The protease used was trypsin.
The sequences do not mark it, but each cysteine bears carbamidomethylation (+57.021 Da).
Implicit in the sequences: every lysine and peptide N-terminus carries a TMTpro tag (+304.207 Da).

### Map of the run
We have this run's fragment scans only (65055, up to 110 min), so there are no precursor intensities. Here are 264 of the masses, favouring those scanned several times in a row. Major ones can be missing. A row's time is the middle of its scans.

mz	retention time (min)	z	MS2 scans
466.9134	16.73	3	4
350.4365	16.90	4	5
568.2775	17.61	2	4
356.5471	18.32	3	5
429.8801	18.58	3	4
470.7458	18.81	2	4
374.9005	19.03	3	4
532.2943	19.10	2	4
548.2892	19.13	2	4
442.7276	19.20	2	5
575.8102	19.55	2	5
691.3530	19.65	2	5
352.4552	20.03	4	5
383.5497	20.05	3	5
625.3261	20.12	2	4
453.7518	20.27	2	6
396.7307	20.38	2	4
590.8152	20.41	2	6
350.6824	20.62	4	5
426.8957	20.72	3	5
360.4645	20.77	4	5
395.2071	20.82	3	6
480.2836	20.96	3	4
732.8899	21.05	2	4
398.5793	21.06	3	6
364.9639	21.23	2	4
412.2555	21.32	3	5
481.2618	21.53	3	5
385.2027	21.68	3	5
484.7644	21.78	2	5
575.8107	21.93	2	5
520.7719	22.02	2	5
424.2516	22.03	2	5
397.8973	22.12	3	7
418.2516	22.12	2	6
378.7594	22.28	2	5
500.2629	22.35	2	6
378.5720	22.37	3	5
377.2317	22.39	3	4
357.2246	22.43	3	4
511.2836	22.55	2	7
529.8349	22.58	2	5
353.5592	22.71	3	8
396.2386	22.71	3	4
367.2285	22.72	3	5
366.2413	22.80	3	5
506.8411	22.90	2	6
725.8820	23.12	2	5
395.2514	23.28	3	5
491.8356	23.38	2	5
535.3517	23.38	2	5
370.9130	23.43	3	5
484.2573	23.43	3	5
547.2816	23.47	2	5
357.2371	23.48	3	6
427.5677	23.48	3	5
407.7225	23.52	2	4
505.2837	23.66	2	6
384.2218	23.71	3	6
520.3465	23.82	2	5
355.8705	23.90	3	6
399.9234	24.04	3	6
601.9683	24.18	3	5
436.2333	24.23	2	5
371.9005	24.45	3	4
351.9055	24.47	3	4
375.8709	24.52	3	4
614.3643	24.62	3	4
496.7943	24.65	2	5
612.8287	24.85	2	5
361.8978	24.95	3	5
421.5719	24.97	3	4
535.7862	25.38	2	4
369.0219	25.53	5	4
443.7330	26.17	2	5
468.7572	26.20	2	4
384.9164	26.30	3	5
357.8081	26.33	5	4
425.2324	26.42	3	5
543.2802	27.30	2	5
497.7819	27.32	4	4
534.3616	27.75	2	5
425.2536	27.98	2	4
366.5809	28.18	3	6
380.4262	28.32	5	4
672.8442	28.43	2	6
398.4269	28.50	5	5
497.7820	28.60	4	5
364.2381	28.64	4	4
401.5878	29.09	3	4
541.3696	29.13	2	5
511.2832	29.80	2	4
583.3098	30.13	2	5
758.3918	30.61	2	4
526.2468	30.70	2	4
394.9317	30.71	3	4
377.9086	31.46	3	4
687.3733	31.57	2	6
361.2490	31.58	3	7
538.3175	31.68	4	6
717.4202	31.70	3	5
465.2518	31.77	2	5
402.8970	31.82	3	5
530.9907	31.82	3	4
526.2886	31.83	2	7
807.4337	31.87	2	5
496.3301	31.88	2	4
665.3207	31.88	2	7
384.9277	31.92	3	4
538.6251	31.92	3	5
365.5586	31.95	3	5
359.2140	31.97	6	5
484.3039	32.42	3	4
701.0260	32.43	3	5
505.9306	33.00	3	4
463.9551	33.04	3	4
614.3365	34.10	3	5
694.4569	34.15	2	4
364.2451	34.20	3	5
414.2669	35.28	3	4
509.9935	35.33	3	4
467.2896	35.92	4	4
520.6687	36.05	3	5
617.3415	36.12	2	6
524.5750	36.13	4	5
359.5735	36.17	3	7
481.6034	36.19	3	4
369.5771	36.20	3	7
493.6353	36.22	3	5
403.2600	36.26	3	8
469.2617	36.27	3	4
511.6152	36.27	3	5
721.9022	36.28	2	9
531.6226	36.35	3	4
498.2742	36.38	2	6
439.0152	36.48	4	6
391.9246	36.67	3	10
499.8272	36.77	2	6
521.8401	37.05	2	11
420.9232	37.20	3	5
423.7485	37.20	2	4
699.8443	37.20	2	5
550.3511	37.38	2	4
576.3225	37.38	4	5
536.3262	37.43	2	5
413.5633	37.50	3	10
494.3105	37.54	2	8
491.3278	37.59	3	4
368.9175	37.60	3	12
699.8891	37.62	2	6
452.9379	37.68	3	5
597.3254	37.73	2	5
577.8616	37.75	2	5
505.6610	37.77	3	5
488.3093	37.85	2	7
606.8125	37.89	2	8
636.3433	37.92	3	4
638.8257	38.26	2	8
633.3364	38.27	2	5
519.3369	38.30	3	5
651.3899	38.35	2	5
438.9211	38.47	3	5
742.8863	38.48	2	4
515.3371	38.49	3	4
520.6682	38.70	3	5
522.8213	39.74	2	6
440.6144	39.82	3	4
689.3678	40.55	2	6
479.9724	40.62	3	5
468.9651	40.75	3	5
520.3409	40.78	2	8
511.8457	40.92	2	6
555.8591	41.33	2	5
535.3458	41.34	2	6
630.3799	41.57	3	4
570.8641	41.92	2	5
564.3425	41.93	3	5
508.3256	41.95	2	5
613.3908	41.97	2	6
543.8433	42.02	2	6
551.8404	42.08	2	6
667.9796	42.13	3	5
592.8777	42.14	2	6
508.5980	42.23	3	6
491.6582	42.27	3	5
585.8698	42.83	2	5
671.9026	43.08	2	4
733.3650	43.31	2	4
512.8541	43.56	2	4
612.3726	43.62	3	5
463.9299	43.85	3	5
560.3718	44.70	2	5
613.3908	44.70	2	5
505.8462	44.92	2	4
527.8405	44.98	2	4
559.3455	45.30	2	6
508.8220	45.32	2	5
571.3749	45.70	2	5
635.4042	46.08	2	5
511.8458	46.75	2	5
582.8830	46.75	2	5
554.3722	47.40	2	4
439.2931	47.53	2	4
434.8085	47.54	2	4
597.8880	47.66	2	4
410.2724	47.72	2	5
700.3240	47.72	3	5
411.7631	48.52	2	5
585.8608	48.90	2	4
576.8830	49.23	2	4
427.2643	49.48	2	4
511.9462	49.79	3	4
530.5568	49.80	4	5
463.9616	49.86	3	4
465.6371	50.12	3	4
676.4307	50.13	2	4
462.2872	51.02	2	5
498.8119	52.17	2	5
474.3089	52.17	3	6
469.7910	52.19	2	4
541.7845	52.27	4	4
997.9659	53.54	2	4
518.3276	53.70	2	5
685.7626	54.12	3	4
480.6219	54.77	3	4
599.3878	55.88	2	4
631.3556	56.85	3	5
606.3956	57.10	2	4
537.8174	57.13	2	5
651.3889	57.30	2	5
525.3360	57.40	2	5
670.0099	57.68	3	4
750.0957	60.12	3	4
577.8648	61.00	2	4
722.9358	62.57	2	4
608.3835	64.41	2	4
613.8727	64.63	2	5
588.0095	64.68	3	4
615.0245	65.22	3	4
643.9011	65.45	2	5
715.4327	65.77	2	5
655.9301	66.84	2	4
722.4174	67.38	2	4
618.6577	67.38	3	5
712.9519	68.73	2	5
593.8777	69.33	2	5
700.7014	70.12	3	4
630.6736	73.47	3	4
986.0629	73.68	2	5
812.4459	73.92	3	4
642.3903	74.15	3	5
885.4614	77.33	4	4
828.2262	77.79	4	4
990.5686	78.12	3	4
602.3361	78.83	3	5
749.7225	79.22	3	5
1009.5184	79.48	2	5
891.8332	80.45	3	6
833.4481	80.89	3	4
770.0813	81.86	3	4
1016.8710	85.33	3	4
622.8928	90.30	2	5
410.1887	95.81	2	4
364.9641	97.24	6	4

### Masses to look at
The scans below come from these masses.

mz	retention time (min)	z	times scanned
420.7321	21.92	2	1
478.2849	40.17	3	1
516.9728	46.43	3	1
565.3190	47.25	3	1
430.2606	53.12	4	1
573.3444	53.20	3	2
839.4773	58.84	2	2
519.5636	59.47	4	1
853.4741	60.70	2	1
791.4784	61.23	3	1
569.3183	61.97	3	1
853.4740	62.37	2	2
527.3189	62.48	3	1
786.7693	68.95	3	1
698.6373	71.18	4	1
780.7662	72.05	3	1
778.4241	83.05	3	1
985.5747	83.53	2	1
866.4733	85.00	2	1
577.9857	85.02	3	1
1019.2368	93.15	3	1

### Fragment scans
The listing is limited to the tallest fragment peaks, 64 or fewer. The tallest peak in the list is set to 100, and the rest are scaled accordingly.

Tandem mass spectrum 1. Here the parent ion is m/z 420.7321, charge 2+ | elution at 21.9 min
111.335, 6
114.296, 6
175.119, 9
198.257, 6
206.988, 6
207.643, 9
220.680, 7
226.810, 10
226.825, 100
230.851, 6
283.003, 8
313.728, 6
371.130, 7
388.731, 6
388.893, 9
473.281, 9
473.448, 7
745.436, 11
Best hit: no confident match

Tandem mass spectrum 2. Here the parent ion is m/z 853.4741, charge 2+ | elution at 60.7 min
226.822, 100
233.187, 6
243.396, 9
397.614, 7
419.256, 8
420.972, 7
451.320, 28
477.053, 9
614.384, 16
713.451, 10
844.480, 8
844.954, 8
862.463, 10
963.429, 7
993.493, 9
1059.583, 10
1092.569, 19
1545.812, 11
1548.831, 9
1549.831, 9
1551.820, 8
Best hit: NT[+27.9949]VSQMVYK [0.80] or NTVS[+27.9949]QMVYK [0.05]
These differ only in where the modification sits.
Ions assigned under the best match: y1 at 451.320, y2 at 614.384, y3 at 713.451, y6 at 1059.583, b1 at 419.256, b5 at 862.463, b6 at 993.493, b7 at 1092.569

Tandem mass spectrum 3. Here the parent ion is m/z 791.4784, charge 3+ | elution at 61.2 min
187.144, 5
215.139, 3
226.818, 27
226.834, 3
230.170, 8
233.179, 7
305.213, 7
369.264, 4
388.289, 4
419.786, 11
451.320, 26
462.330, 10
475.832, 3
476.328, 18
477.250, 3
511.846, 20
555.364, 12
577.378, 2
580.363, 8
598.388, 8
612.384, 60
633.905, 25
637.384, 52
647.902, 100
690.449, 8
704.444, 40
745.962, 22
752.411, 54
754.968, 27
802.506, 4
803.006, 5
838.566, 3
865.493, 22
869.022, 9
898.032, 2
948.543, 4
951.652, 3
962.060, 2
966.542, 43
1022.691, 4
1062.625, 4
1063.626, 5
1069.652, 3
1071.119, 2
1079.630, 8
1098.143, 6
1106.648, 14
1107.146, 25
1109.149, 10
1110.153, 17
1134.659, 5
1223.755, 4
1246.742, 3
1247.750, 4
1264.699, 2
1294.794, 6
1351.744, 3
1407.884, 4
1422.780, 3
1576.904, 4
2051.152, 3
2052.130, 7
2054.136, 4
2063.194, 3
Best hit: KTIASNAITINGEK [0.99]
Ions assigned: y1 at 451.320, y2 at 580.363, y3 at 637.384, b1++ at 369.264, b2 at 838.566, b2++ at 419.786, b3 at 951.652, b3++ at 476.328, b4 at 1022.691, b4++ at 511.846, b5++ at 555.364, b6 at 1223.755, b6++ at 612.384, b7 at 1294.794, b7++ at 647.902, b8 at 1407.884, b8++ at 704.444, b9++ at 754.968, b9-H2O++ at 745.962, b10-H2O++ at 802.506, TI-CO internal at 187.144, TI internal at 215.139, cleaved tag at 305.213, b10-H2O++ isotope at 803.006

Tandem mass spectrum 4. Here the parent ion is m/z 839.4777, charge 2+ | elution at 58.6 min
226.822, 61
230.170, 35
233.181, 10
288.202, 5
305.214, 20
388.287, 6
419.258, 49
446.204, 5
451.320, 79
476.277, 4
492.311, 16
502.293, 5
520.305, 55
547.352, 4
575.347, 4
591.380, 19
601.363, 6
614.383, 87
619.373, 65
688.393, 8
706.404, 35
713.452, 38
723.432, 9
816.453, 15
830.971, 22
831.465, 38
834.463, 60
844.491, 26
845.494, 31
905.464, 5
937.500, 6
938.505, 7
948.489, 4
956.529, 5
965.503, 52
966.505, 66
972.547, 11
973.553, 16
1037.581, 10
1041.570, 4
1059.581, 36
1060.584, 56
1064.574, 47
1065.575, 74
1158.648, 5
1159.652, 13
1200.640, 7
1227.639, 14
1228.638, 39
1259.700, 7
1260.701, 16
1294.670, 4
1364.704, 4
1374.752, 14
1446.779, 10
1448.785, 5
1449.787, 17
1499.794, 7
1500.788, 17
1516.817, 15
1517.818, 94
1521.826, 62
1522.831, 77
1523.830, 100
Best hit: NTVSQMVYK [0.99]
Ions assigned: y1 at 451.320, y2 at 614.383, y3 at 713.452, y4 at 844.491, y5 at 972.547, y6 at 1059.581, y7 at 1158.648, y8 at 1259.700, b1 at 419.258, b2 at 520.305, b3 at 619.373, b4 at 706.404, b5 at 834.463, b6 at 965.503, b7 at 1064.574, b8 at 1227.639, y6-H2O at 1041.570, b2-H2O at 502.293, b3-H2O at 601.363, b4-H2O at 688.393, b5-H2O at 816.453, a2 at 492.311, a3 at 591.380, precursor-NH3++ at 830.971, VSQM internal at 446.204, cleaved tag at 305.214

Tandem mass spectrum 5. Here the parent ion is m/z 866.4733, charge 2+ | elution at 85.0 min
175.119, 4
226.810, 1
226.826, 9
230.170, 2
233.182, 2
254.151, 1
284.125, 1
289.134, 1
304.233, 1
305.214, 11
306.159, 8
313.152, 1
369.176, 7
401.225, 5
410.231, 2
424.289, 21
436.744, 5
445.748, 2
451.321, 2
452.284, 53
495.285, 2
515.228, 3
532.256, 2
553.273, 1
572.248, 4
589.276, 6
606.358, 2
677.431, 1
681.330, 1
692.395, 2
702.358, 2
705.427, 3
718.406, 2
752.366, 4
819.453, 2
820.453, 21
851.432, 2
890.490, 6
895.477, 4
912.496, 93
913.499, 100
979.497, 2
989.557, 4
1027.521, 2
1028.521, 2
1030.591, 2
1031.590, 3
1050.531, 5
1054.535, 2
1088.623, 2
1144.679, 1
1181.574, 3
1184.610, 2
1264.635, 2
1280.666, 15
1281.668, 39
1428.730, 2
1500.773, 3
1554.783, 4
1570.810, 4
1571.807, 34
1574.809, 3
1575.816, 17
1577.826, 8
Best hit: FPGVDPLLGPEMR [0.99]
Ions assigned: y1 at 175.119, y2 at 306.159, y4 at 532.256, y5 at 589.276, y6 at 702.358, y8 at 912.496, y9 at 1027.521, y12 at 1280.666, b1 at 452.284, b3 at 606.358, b4 at 705.427, b5 at 820.453, b7 at 1030.591, y2-NH3 at 289.134, y4-NH3 at 515.228, y5-NH3 at 572.248, y8-NH3 at 895.477, a1 at 424.289, a4 at 677.431, PGV internal at 254.151, GPE internal at 284.125, PGVD internal at 369.176, cleaved tag at 305.214, y8 isotope at 913.499, y9 isotope at 1028.521
Further peaks fit a co-eluting peptide: ALNDTAVVTQTMAQVAQSYQR, charge 3, m/z 867.12; its peaks: y4 at 553.273, y5 at 681.330, b4 at 718.406, y6 at 752.366, b5 at 819.453, y7 at 851.432, b6 at 890.490, y8 at 979.497, b7 at 989.557, y9 at 1050.531, b8 at 1088.623, y10 at 1181.574

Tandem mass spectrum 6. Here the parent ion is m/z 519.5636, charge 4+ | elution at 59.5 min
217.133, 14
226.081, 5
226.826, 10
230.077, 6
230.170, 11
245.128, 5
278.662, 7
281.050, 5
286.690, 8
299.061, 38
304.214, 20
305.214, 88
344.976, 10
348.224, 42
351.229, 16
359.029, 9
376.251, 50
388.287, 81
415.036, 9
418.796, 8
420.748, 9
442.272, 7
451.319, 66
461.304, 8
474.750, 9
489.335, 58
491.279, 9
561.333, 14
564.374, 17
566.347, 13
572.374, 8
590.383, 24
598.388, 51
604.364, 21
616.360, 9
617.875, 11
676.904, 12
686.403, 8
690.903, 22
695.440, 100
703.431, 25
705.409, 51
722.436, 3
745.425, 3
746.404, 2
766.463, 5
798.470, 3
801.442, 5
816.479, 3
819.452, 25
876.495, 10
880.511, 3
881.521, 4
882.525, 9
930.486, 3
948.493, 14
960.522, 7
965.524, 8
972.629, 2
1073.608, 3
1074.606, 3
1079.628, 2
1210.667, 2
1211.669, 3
Best hit: ALTDNEKPFK [0.99]
Ions assigned: y1 at 451.319, y2 at 598.388, y3 at 695.440, y3++ at 348.224, y4++ at 564.374, b1 at 376.251, b2 at 489.335, b3 at 590.383, b4 at 705.409, b5 at 819.452, b6 at 948.493, b7++ at 690.903, b3-H2O at 572.374, b5-H2O at 801.442, b6-H2O at 930.486, PF-CO internal at 217.133, DN internal at 230.077, PF internal at 245.128, cleaved tag at 305.214

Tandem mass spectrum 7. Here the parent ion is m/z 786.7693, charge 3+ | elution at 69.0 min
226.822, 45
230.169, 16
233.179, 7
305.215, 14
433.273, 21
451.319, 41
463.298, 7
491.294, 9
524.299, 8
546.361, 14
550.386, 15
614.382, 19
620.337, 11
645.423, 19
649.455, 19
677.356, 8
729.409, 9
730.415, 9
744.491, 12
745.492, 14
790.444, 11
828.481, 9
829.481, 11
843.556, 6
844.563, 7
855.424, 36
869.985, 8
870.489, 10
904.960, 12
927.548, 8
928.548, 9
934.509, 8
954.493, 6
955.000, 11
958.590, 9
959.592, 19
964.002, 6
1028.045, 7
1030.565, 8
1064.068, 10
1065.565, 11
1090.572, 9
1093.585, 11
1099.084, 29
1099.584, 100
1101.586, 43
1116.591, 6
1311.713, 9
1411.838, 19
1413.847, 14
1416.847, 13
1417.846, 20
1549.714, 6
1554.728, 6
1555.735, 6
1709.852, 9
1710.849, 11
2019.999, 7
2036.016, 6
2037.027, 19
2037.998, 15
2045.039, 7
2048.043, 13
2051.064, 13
Best hit: WEGITRPYSAEDVVK [0.99]
Ions assigned: y1 at 451.319, y2 at 550.386, y3 at 649.455, y9 at 1311.713, y13++ at 869.985, y14++ at 934.509, b1 at 491.294, b2 at 620.337, b3 at 677.356, b4 at 790.444, b6++ at 524.299, b12 at 1709.852, b12++ at 855.424, b13++ at 904.960, b14++ at 954.493, b6-NH3 at 1030.565, a1 at 463.298, cleaved tag at 305.215, y13++ isotope at 870.489, b14++ isotope at 955.000, b12 isotope at 1710.849
Further peaks fit a co-eluting peptide: QLVVVDYK, charge 2, m/z 786.49; its peaks: b2 at 546.361, y2 at 614.382, b3 at 645.423, y3 at 729.409, b4 at 744.491, y4 at 828.481, b5 at 843.556, y5 at 927.548, b6 at 958.590

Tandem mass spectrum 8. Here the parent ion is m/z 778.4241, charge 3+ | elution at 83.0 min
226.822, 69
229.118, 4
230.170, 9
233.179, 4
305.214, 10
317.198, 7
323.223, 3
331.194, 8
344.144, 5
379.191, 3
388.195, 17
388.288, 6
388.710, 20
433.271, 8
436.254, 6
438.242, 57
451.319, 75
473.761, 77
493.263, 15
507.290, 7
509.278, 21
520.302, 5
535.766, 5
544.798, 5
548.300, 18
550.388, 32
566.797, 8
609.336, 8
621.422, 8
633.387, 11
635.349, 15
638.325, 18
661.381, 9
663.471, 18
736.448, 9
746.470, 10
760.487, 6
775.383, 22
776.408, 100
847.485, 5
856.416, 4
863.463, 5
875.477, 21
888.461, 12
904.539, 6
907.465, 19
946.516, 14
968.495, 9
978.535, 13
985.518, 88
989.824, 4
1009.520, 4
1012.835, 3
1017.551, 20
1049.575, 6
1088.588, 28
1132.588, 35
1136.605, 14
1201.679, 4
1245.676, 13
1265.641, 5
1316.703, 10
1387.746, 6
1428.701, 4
Best hit: QDIDVAAAIFPIHSNYVR [0.99]
Ions assigned: y5 at 638.325, y6 at 775.383, y6++ at 388.195, y7 at 888.461, y8 at 985.518, y8++ at 493.263, y9 at 1132.588, y9++ at 566.797, y10 at 1245.676, y11 at 1316.703, y12 at 1387.746, b1 at 433.271, b2 at 548.300, b3 at 661.381, b4 at 776.408, b5 at 875.477, b6 at 946.516, b7 at 1017.551, b8 at 1088.588, b9 at 1201.679, y6-H2O++ at 379.191, y8-NH3 at 968.495, a2 at 520.302, a3 at 633.387, a5 at 847.485, DI internal at 229.118, DID internal at 344.144, cleaved tag at 305.214
Further peaks fit a co-eluting peptide: MAQSGQYESAANALFSLSR, charge 3, m/z 779.06; its peaks: b2 at 507.290, y5 at 609.336, b3 at 635.349, b6 at 907.465, y9 at 978.535, y10 at 1049.575, y11 at 1136.605, y12 at 1265.641, y13 at 1428.701

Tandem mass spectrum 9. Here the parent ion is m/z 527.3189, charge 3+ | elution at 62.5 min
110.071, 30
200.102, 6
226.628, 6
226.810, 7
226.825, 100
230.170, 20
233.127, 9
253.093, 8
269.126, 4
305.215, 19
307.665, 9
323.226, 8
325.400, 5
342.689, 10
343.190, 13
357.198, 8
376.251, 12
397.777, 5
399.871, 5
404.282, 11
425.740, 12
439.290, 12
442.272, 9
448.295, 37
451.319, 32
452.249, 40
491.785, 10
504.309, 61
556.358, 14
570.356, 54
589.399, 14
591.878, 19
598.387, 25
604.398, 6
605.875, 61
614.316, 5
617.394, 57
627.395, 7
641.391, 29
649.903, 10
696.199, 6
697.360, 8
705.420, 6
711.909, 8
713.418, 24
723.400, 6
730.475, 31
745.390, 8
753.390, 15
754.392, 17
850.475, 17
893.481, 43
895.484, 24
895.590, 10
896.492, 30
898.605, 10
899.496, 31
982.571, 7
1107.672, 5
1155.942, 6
Best hit: AQIIHDFK [0.99]
Ions assigned: y1 at 451.319, y2 at 598.387, y3 at 713.418, y4 at 850.475, y4++ at 425.740, b1 at 376.251, b2 at 504.309, b3 at 617.394, b4 at 730.475, b6 at 982.571, b6++ at 491.785, a3 at 589.399, Imm-H at 110.071, cleaved tag at 305.215

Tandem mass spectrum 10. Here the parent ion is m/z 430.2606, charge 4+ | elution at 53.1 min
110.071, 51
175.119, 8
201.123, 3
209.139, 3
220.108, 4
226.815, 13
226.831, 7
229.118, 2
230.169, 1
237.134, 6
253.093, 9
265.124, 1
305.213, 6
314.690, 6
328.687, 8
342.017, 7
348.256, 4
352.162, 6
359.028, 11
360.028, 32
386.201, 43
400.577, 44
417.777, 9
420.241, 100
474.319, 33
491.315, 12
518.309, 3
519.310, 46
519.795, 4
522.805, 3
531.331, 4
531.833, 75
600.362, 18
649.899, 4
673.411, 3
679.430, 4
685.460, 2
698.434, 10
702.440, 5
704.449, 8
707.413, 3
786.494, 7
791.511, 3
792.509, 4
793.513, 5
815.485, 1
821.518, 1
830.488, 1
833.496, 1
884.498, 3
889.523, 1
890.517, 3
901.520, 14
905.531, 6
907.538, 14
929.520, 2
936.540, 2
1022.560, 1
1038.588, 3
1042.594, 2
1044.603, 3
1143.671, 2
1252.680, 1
Best hit: DVHDILNKR [0.99]
Ions assigned: y1 at 175.119, y4++ at 417.777, y5++ at 474.319, y6++ at 531.833, y7++ at 600.362, y7+++ at 400.577, y8++ at 649.899, b1 at 420.241, b2 at 519.310, b3++ at 328.687, b4++ at 386.201, a2 at 491.315, DI-CO internal at 201.123, VH-CO internal at 209.139, DI internal at 229.118, VH internal at 237.134, HD internal at 253.093, VHD internal at 352.162, Imm-H at 110.071, cleaved tag at 305.213

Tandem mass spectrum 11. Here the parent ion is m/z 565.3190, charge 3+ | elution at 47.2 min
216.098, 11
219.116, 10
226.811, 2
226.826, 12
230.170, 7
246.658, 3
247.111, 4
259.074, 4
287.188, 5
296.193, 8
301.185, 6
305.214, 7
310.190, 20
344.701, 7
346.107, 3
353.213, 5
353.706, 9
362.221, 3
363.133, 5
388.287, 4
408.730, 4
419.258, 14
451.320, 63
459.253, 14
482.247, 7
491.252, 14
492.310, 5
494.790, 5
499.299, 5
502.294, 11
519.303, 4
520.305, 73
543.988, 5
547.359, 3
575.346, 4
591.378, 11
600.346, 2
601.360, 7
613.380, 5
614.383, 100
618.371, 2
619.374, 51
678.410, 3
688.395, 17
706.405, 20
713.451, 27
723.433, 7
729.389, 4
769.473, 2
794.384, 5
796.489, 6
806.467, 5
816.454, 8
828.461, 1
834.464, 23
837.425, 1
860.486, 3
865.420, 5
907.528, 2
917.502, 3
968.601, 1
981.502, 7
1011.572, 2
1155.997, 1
Relative to scan 4, the neutral mass is about 15.99 Da heavier. The peaks in common include that scan's b1, b2, b3, b4, b5, y1, y2 and y3. Shifted by that mass: scan 4's b6 to 981.502, y4 to 860.486.
Best hit: NTVSQM[+15.9949]VYK [0.99]
Ions assigned: y1 at 451.320, y2 at 614.383, y3 at 713.451, y4 at 860.486, b1 at 419.258, b2 at 520.305, b3 at 619.374, b4 at 706.405, b5 at 834.464, b6 at 981.502, y4-CH4SO at 796.489, b2-H2O at 502.294, b3-H2O at 601.360, b4-H2O at 688.395, b5-H2O at 816.454, b6-CH4SO at 917.502, a2 at 492.310, a3 at 591.378, a4 at 678.410, a5 at 806.467, precursor-CH4SO+++ at 543.988, SQ internal at 216.098, M[+15.9949]V-CO internal at 219.116, M[+15.9949]V internal at 247.111, SQM[+15.9949] internal at 363.133, cleaved tag at 305.214
Further peaks fit a co-eluting peptide: TSDEGAVETPLNR, charge 3, m/z 564.96; its peaks: y4 at 499.299, y5 at 600.346, y6 at 729.389, b5 at 794.384, y7 at 828.461, b6 at 865.420

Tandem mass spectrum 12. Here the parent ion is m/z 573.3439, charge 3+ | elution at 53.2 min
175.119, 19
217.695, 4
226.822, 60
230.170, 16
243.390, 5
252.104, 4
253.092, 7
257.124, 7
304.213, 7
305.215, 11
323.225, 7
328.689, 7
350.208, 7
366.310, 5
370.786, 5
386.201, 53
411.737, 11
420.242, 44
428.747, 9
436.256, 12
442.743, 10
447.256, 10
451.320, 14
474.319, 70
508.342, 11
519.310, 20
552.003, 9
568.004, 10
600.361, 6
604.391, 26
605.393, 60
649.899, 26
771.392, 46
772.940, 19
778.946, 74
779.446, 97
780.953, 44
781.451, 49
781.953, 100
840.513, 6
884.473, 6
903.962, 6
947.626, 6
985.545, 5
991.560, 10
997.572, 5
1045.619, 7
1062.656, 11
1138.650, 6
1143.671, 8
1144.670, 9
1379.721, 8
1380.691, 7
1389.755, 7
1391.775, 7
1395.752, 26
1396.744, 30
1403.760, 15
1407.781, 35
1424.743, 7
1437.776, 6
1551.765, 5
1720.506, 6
Same neutral mass as scan 10, at another charge and at about the same time. The peaks in common include scan 10's b1, b2, b3++, b4++, y1, y5++, y7++ and y8++.
Best hit: DVHDILNKR [0.99]
Ions assigned: y1 at 175.119, y2++ at 304.213, y5 at 947.626, y5++ at 474.319, y6 at 1062.656, y7++ at 600.361, y8++ at 649.899, b1 at 420.242, b2 at 519.310, b3++ at 328.689, b4 at 771.392, b4++ at 386.201, b5 at 884.473, b5++ at 442.743, b6 at 997.572, y6-NH3 at 1045.619, cleaved tag at 305.215

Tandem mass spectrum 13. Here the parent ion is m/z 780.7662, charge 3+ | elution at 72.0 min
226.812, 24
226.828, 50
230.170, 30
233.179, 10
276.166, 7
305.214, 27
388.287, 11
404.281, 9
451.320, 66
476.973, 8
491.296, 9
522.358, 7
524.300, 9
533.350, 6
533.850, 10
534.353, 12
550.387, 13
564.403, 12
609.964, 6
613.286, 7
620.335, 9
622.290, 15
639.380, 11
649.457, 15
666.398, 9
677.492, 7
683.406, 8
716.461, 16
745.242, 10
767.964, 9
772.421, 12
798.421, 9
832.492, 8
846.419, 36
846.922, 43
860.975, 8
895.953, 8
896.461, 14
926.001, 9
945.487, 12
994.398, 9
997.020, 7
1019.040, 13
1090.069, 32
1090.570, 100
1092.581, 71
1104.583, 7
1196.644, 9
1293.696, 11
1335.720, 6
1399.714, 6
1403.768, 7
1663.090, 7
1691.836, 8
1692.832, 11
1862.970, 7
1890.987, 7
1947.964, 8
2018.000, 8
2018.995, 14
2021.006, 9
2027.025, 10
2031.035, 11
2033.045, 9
Best hit: WEGITRPYSAED[-18.0106]VVK [0.40] or WEGITRPYS[-18.0106]AEDVVK [0.25] or WEGITRPYSAE[-18.0106]DVVK [0.20]
These differ only in where the modification sits.
Ions assigned under the best match: y1 at 451.320, y2 at 550.387, y3 at 649.457, y8 at 1196.644, y9 at 1293.696, y13++ at 860.975, b1 at 491.296, b2 at 620.335, b6++ at 524.300, b12 at 1691.836, b12++ at 846.419, b13++ at 895.953, b14++ at 945.487, cleaved tag at 305.214, b12++ isotope at 846.922, b13++ isotope at 896.461, b12 isotope at 1692.832

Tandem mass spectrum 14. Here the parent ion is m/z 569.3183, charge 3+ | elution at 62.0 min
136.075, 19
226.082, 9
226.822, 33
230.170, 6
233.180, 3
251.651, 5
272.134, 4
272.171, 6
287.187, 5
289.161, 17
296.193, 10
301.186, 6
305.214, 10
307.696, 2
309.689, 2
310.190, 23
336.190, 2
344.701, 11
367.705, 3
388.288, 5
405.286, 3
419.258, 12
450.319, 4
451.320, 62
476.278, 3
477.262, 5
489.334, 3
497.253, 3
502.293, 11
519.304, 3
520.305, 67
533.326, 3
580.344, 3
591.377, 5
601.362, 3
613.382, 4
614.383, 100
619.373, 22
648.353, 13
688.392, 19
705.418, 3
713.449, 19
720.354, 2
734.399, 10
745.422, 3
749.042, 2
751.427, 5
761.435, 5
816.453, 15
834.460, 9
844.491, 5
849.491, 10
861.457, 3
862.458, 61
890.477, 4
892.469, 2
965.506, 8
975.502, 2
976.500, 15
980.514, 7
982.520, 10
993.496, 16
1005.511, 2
Against scan 4, this peptide measures about 27.99 Da heavier. Recurring here: scan 4's b1, b2, b3, y1, y2, y3 and y4. Moved by the same mass: scan 4's b4 to 734.399, b5 to 862.458, b6 to 993.496.
Best hit: NTVS[+27.9949]QMVYK [0.90]
Ions assigned: y1 at 451.320, y2 at 614.383, y2++ at 307.696, y3 at 713.449, y4 at 844.491, b1 at 419.258, b2 at 520.305, b3 at 619.373, b4 at 734.399, b5 at 862.458, b6 at 993.496, b2-H2O at 502.293, b3-H2O at 601.362, a3 at 591.377, a5 at 834.460, a6 at 965.506, Imm-Y at 136.075, cleaved tag at 305.214

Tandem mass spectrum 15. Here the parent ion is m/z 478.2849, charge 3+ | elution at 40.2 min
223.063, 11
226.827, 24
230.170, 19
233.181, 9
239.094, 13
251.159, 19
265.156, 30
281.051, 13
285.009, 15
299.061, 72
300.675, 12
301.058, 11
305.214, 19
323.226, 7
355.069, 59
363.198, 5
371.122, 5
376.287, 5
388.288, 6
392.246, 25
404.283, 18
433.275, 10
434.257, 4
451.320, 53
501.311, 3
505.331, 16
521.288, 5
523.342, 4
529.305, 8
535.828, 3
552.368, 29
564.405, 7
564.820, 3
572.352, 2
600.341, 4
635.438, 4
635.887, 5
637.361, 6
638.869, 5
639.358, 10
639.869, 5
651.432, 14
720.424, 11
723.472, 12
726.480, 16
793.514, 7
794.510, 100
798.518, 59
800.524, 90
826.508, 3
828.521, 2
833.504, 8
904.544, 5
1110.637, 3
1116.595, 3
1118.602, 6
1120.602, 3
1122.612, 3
Best hit: SHALN[-17.0265]ATK [0.75] or none of these [0.25]
Ions assigned: y1 at 451.320, y2 at 552.368, y4 at 720.424, y5 at 833.504, y6 at 904.544, b1 at 392.246, b2 at 529.305, b2++ at 265.156, b3 at 600.341, b3++ at 300.675, a2 at 501.311, a3 at 572.352, cleaved tag at 305.214

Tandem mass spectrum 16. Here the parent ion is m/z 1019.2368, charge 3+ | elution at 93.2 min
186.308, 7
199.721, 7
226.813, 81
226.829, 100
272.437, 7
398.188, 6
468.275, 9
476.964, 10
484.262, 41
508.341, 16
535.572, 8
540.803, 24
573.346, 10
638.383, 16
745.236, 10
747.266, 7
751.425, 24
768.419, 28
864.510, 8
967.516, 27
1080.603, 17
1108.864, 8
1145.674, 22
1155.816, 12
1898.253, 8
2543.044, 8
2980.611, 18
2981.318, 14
Best hit: YVATNNLIENVIFDPALINEGK [0.90]
Ions assigned: y2 at 508.341, y4 at 751.425, y5 at 864.510, y8 at 1145.674, y8++ at 573.346, b1 at 468.275, b3 at 638.383, b6 at 967.516, b7 at 1080.603

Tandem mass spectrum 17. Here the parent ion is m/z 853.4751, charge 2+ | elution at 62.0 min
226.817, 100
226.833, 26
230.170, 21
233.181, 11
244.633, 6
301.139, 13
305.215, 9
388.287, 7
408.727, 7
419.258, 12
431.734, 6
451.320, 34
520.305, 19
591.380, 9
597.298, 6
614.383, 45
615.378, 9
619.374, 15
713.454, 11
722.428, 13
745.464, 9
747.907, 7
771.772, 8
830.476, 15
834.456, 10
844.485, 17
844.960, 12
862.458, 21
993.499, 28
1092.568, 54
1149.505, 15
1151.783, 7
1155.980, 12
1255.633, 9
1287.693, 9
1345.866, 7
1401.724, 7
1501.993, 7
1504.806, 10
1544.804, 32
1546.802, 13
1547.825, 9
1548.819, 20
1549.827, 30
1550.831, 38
Same neutral mass as scan 14, in a different charge state and at about the same time. Shared peaks include scan 14's b2, b3, b5, b6, y1, y2, y3 and y4.
Best hit: NTVS[+27.9949]QMVYK [0.90]
Ions assigned: y1 at 451.320, y2 at 614.383, y3 at 713.454, y4 at 844.485, y8 at 1287.693, b1 at 419.258, b2 at 520.305, b3 at 619.374, b5 at 862.458, b6 at 993.499, b7 at 1092.568, b8 at 1255.633, a3 at 591.380, precursor-NH3++ at 844.960, cleaved tag at 305.215

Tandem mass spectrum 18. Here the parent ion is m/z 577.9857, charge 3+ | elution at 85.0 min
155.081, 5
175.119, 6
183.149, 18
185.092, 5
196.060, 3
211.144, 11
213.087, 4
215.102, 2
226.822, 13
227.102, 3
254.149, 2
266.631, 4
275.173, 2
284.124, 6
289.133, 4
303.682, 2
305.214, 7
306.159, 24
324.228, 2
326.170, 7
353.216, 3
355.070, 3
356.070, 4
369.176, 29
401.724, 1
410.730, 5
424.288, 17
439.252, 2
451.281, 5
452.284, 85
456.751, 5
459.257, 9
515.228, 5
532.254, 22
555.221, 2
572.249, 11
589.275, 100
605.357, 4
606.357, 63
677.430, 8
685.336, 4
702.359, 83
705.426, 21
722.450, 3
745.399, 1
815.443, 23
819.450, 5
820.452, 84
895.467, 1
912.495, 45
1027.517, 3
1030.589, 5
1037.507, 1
Same neutral mass as scan 5, at another charge and at about the same time. The peaks in common include that scan's b7, y1, y2, y4, y5, y6, y8 and y9.
Best hit: FPGVDPLLGPEMR [0.99]
Ions assigned: y1 at 175.119, y2 at 306.159, y4 at 532.254, y4++ at 266.631, y5 at 589.275, y6 at 702.359, y7 at 815.443, y8 at 912.495, y8++ at 456.751, y9 at 1027.517, b1 at 452.284, b3 at 606.357, b4 at 705.426, b5 at 820.452, b7 at 1030.589, y2-NH3 at 289.133, y4-NH3 at 515.228, y5-NH3 at 572.249, y6-NH3 at 685.336, y8-NH3 at 895.467, a1 at 424.288, a4 at 677.430, PG internal at 155.081, PL-CO internal at 183.149, DP-CO internal at 185.092, PL internal at 211.144, DP internal at 213.087, VD internal at 215.102, PE internal at 227.102, PGV internal at 254.149, GPE internal at 284.124, PLL internal at 324.228, DPL internal at 326.170, PGVD internal at 369.176, DPLL internal at 439.252, cleaved tag at 305.214

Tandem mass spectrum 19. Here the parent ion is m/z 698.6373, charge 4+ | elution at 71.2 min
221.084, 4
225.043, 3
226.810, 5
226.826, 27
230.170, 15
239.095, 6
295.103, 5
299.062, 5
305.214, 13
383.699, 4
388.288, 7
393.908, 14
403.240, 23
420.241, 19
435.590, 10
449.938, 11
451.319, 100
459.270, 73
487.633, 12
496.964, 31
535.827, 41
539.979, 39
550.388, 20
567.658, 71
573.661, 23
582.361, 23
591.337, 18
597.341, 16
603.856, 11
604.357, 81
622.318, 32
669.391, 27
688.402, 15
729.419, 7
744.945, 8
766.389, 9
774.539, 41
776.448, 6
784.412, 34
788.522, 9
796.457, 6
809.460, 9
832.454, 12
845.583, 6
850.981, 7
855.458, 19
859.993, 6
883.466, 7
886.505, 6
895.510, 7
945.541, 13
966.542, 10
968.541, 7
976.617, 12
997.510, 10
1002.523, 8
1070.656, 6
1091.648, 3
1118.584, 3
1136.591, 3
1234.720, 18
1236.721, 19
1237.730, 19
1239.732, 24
Best hit: AFKDHPAIETAFAN[+0.9840]SMK [0.99]
Ions assigned: y1 at 451.319, y2 at 582.361, y3 at 669.391, y4 at 784.412, y5 at 855.458, y6 at 1002.523, b4 at 1070.656, b4++ at 535.827, b5++ at 604.357, b5+++ at 403.240, b6+++ at 435.590, b7++ at 688.402, b7+++ at 459.270, b8++ at 744.945, b8+++ at 496.964, b9++ at 809.460, b9+++ at 539.979, b10++ at 859.993, b10+++ at 573.661, b11++ at 895.510, b11+++ at 597.341, b10-H2O++ at 850.981, b11-H2O++ at 886.505, cleaved tag at 305.214

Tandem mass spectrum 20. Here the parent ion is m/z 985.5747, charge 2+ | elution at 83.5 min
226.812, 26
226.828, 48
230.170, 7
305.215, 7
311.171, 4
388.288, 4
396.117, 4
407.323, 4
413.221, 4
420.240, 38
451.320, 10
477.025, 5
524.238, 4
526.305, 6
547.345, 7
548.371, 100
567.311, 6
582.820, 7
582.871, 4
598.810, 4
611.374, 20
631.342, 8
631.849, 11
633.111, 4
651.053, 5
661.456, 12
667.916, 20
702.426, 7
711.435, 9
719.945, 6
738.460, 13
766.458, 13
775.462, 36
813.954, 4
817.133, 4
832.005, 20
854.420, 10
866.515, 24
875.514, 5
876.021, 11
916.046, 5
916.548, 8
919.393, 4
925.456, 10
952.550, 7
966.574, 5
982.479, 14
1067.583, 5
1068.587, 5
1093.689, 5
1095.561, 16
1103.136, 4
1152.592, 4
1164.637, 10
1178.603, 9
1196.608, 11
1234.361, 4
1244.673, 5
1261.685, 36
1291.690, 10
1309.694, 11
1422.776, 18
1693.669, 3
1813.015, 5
Best hit: N[+0.9840]FESAAGLTIIPK [0.99]
Ions assigned: y1 at 451.320, y2 at 548.371, y3 at 661.456, y11++ at 702.426, b1 at 420.240, b2 at 567.311, b5 at 854.420, b6 at 925.456, b7 at 982.479, b8 at 1095.561, b9 at 1196.608, b10 at 1309.694, b11 at 1422.776, b9-H2O at 1178.603, b10-H2O at 1291.690, cleaved tag at 305.215

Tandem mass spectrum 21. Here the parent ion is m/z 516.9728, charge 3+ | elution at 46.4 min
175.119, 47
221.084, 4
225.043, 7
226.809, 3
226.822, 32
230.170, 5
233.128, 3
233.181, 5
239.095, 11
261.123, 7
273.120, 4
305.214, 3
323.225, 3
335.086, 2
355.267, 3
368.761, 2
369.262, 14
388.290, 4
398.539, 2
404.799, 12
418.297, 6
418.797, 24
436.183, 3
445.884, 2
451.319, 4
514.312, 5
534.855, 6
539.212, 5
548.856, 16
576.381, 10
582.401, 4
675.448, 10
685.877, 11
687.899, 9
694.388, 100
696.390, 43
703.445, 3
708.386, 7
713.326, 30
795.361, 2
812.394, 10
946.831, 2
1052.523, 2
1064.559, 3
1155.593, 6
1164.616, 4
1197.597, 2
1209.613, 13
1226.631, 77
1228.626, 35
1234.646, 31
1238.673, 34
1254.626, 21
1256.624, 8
Best hit: KVPYYDR [0.90]
Ions assigned: y1 at 175.119, y5 at 713.326, y6 at 812.394, b1++ at 369.262, b2++ at 418.797, b4++ at 548.856, b6++ at 687.899, y2-NH3 at 273.120, y3-NH3 at 436.183, y6-NH3 at 795.361, PYYD internal at 539.212, cleaved tag at 305.214

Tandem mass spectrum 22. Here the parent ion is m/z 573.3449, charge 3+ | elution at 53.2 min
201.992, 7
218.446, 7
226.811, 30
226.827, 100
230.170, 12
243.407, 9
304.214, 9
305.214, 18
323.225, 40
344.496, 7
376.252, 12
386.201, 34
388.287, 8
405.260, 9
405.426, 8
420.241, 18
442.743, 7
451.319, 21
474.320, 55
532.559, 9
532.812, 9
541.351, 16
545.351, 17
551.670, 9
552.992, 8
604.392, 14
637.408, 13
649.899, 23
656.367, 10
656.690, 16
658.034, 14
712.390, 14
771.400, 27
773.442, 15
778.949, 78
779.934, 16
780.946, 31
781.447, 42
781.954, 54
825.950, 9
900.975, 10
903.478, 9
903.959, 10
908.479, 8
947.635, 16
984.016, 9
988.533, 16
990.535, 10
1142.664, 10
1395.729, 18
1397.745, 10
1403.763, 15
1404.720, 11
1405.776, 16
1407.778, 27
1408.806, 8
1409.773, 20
The same neutral mass as scan 10, in a different charge state and at about the same time. The peaks in common include scan 10's b1, b4++, y5++ and y8++.
Best hit: DVHDILNKR [0.95]
Ions assigned: y2++ at 304.214, y5 at 947.635, y5++ at 474.320, y8++ at 649.899, b1 at 420.241, b3 at 656.367, b4 at 771.400, b4++ at 386.201, b5++ at 442.743, cleaved tag at 305.214

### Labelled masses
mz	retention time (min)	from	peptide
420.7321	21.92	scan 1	unknown
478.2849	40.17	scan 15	SHALN[-17.0265]ATK (uncertain)
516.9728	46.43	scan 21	KVPYYDR
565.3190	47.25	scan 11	NTVSQM[+15.9949]VYK
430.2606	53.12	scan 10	DVHDILNKR
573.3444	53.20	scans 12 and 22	DVHDILNKR
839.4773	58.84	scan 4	NTVSQMVYK
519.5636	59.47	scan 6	ALTDNEKPFK
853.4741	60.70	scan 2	NT[+27.9949]VSQMVYK (site uncertain)
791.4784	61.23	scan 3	KTIASNAITINGEK
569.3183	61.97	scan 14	NTVS[+27.9949]QMVYK
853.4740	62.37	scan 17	NTVS[+27.9949]QMVYK
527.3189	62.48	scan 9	AQIIHDFK
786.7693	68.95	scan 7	WEGITRPYSAEDVVK
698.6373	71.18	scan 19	AFKDHPAIETAFAN[+0.9840]SMK
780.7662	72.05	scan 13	WEGITRPYSAED[-18.0106]VVK (site uncertain)
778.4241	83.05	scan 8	QDIDVAAAIFPIHSNYVR
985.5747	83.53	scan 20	N[+0.9840]FESAAGLTIIPK
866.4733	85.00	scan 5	FPGVDPLLGPEMR
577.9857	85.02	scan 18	FPGVDPLLGPEMR
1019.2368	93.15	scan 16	YVATNNLIENVIFDPALINEGK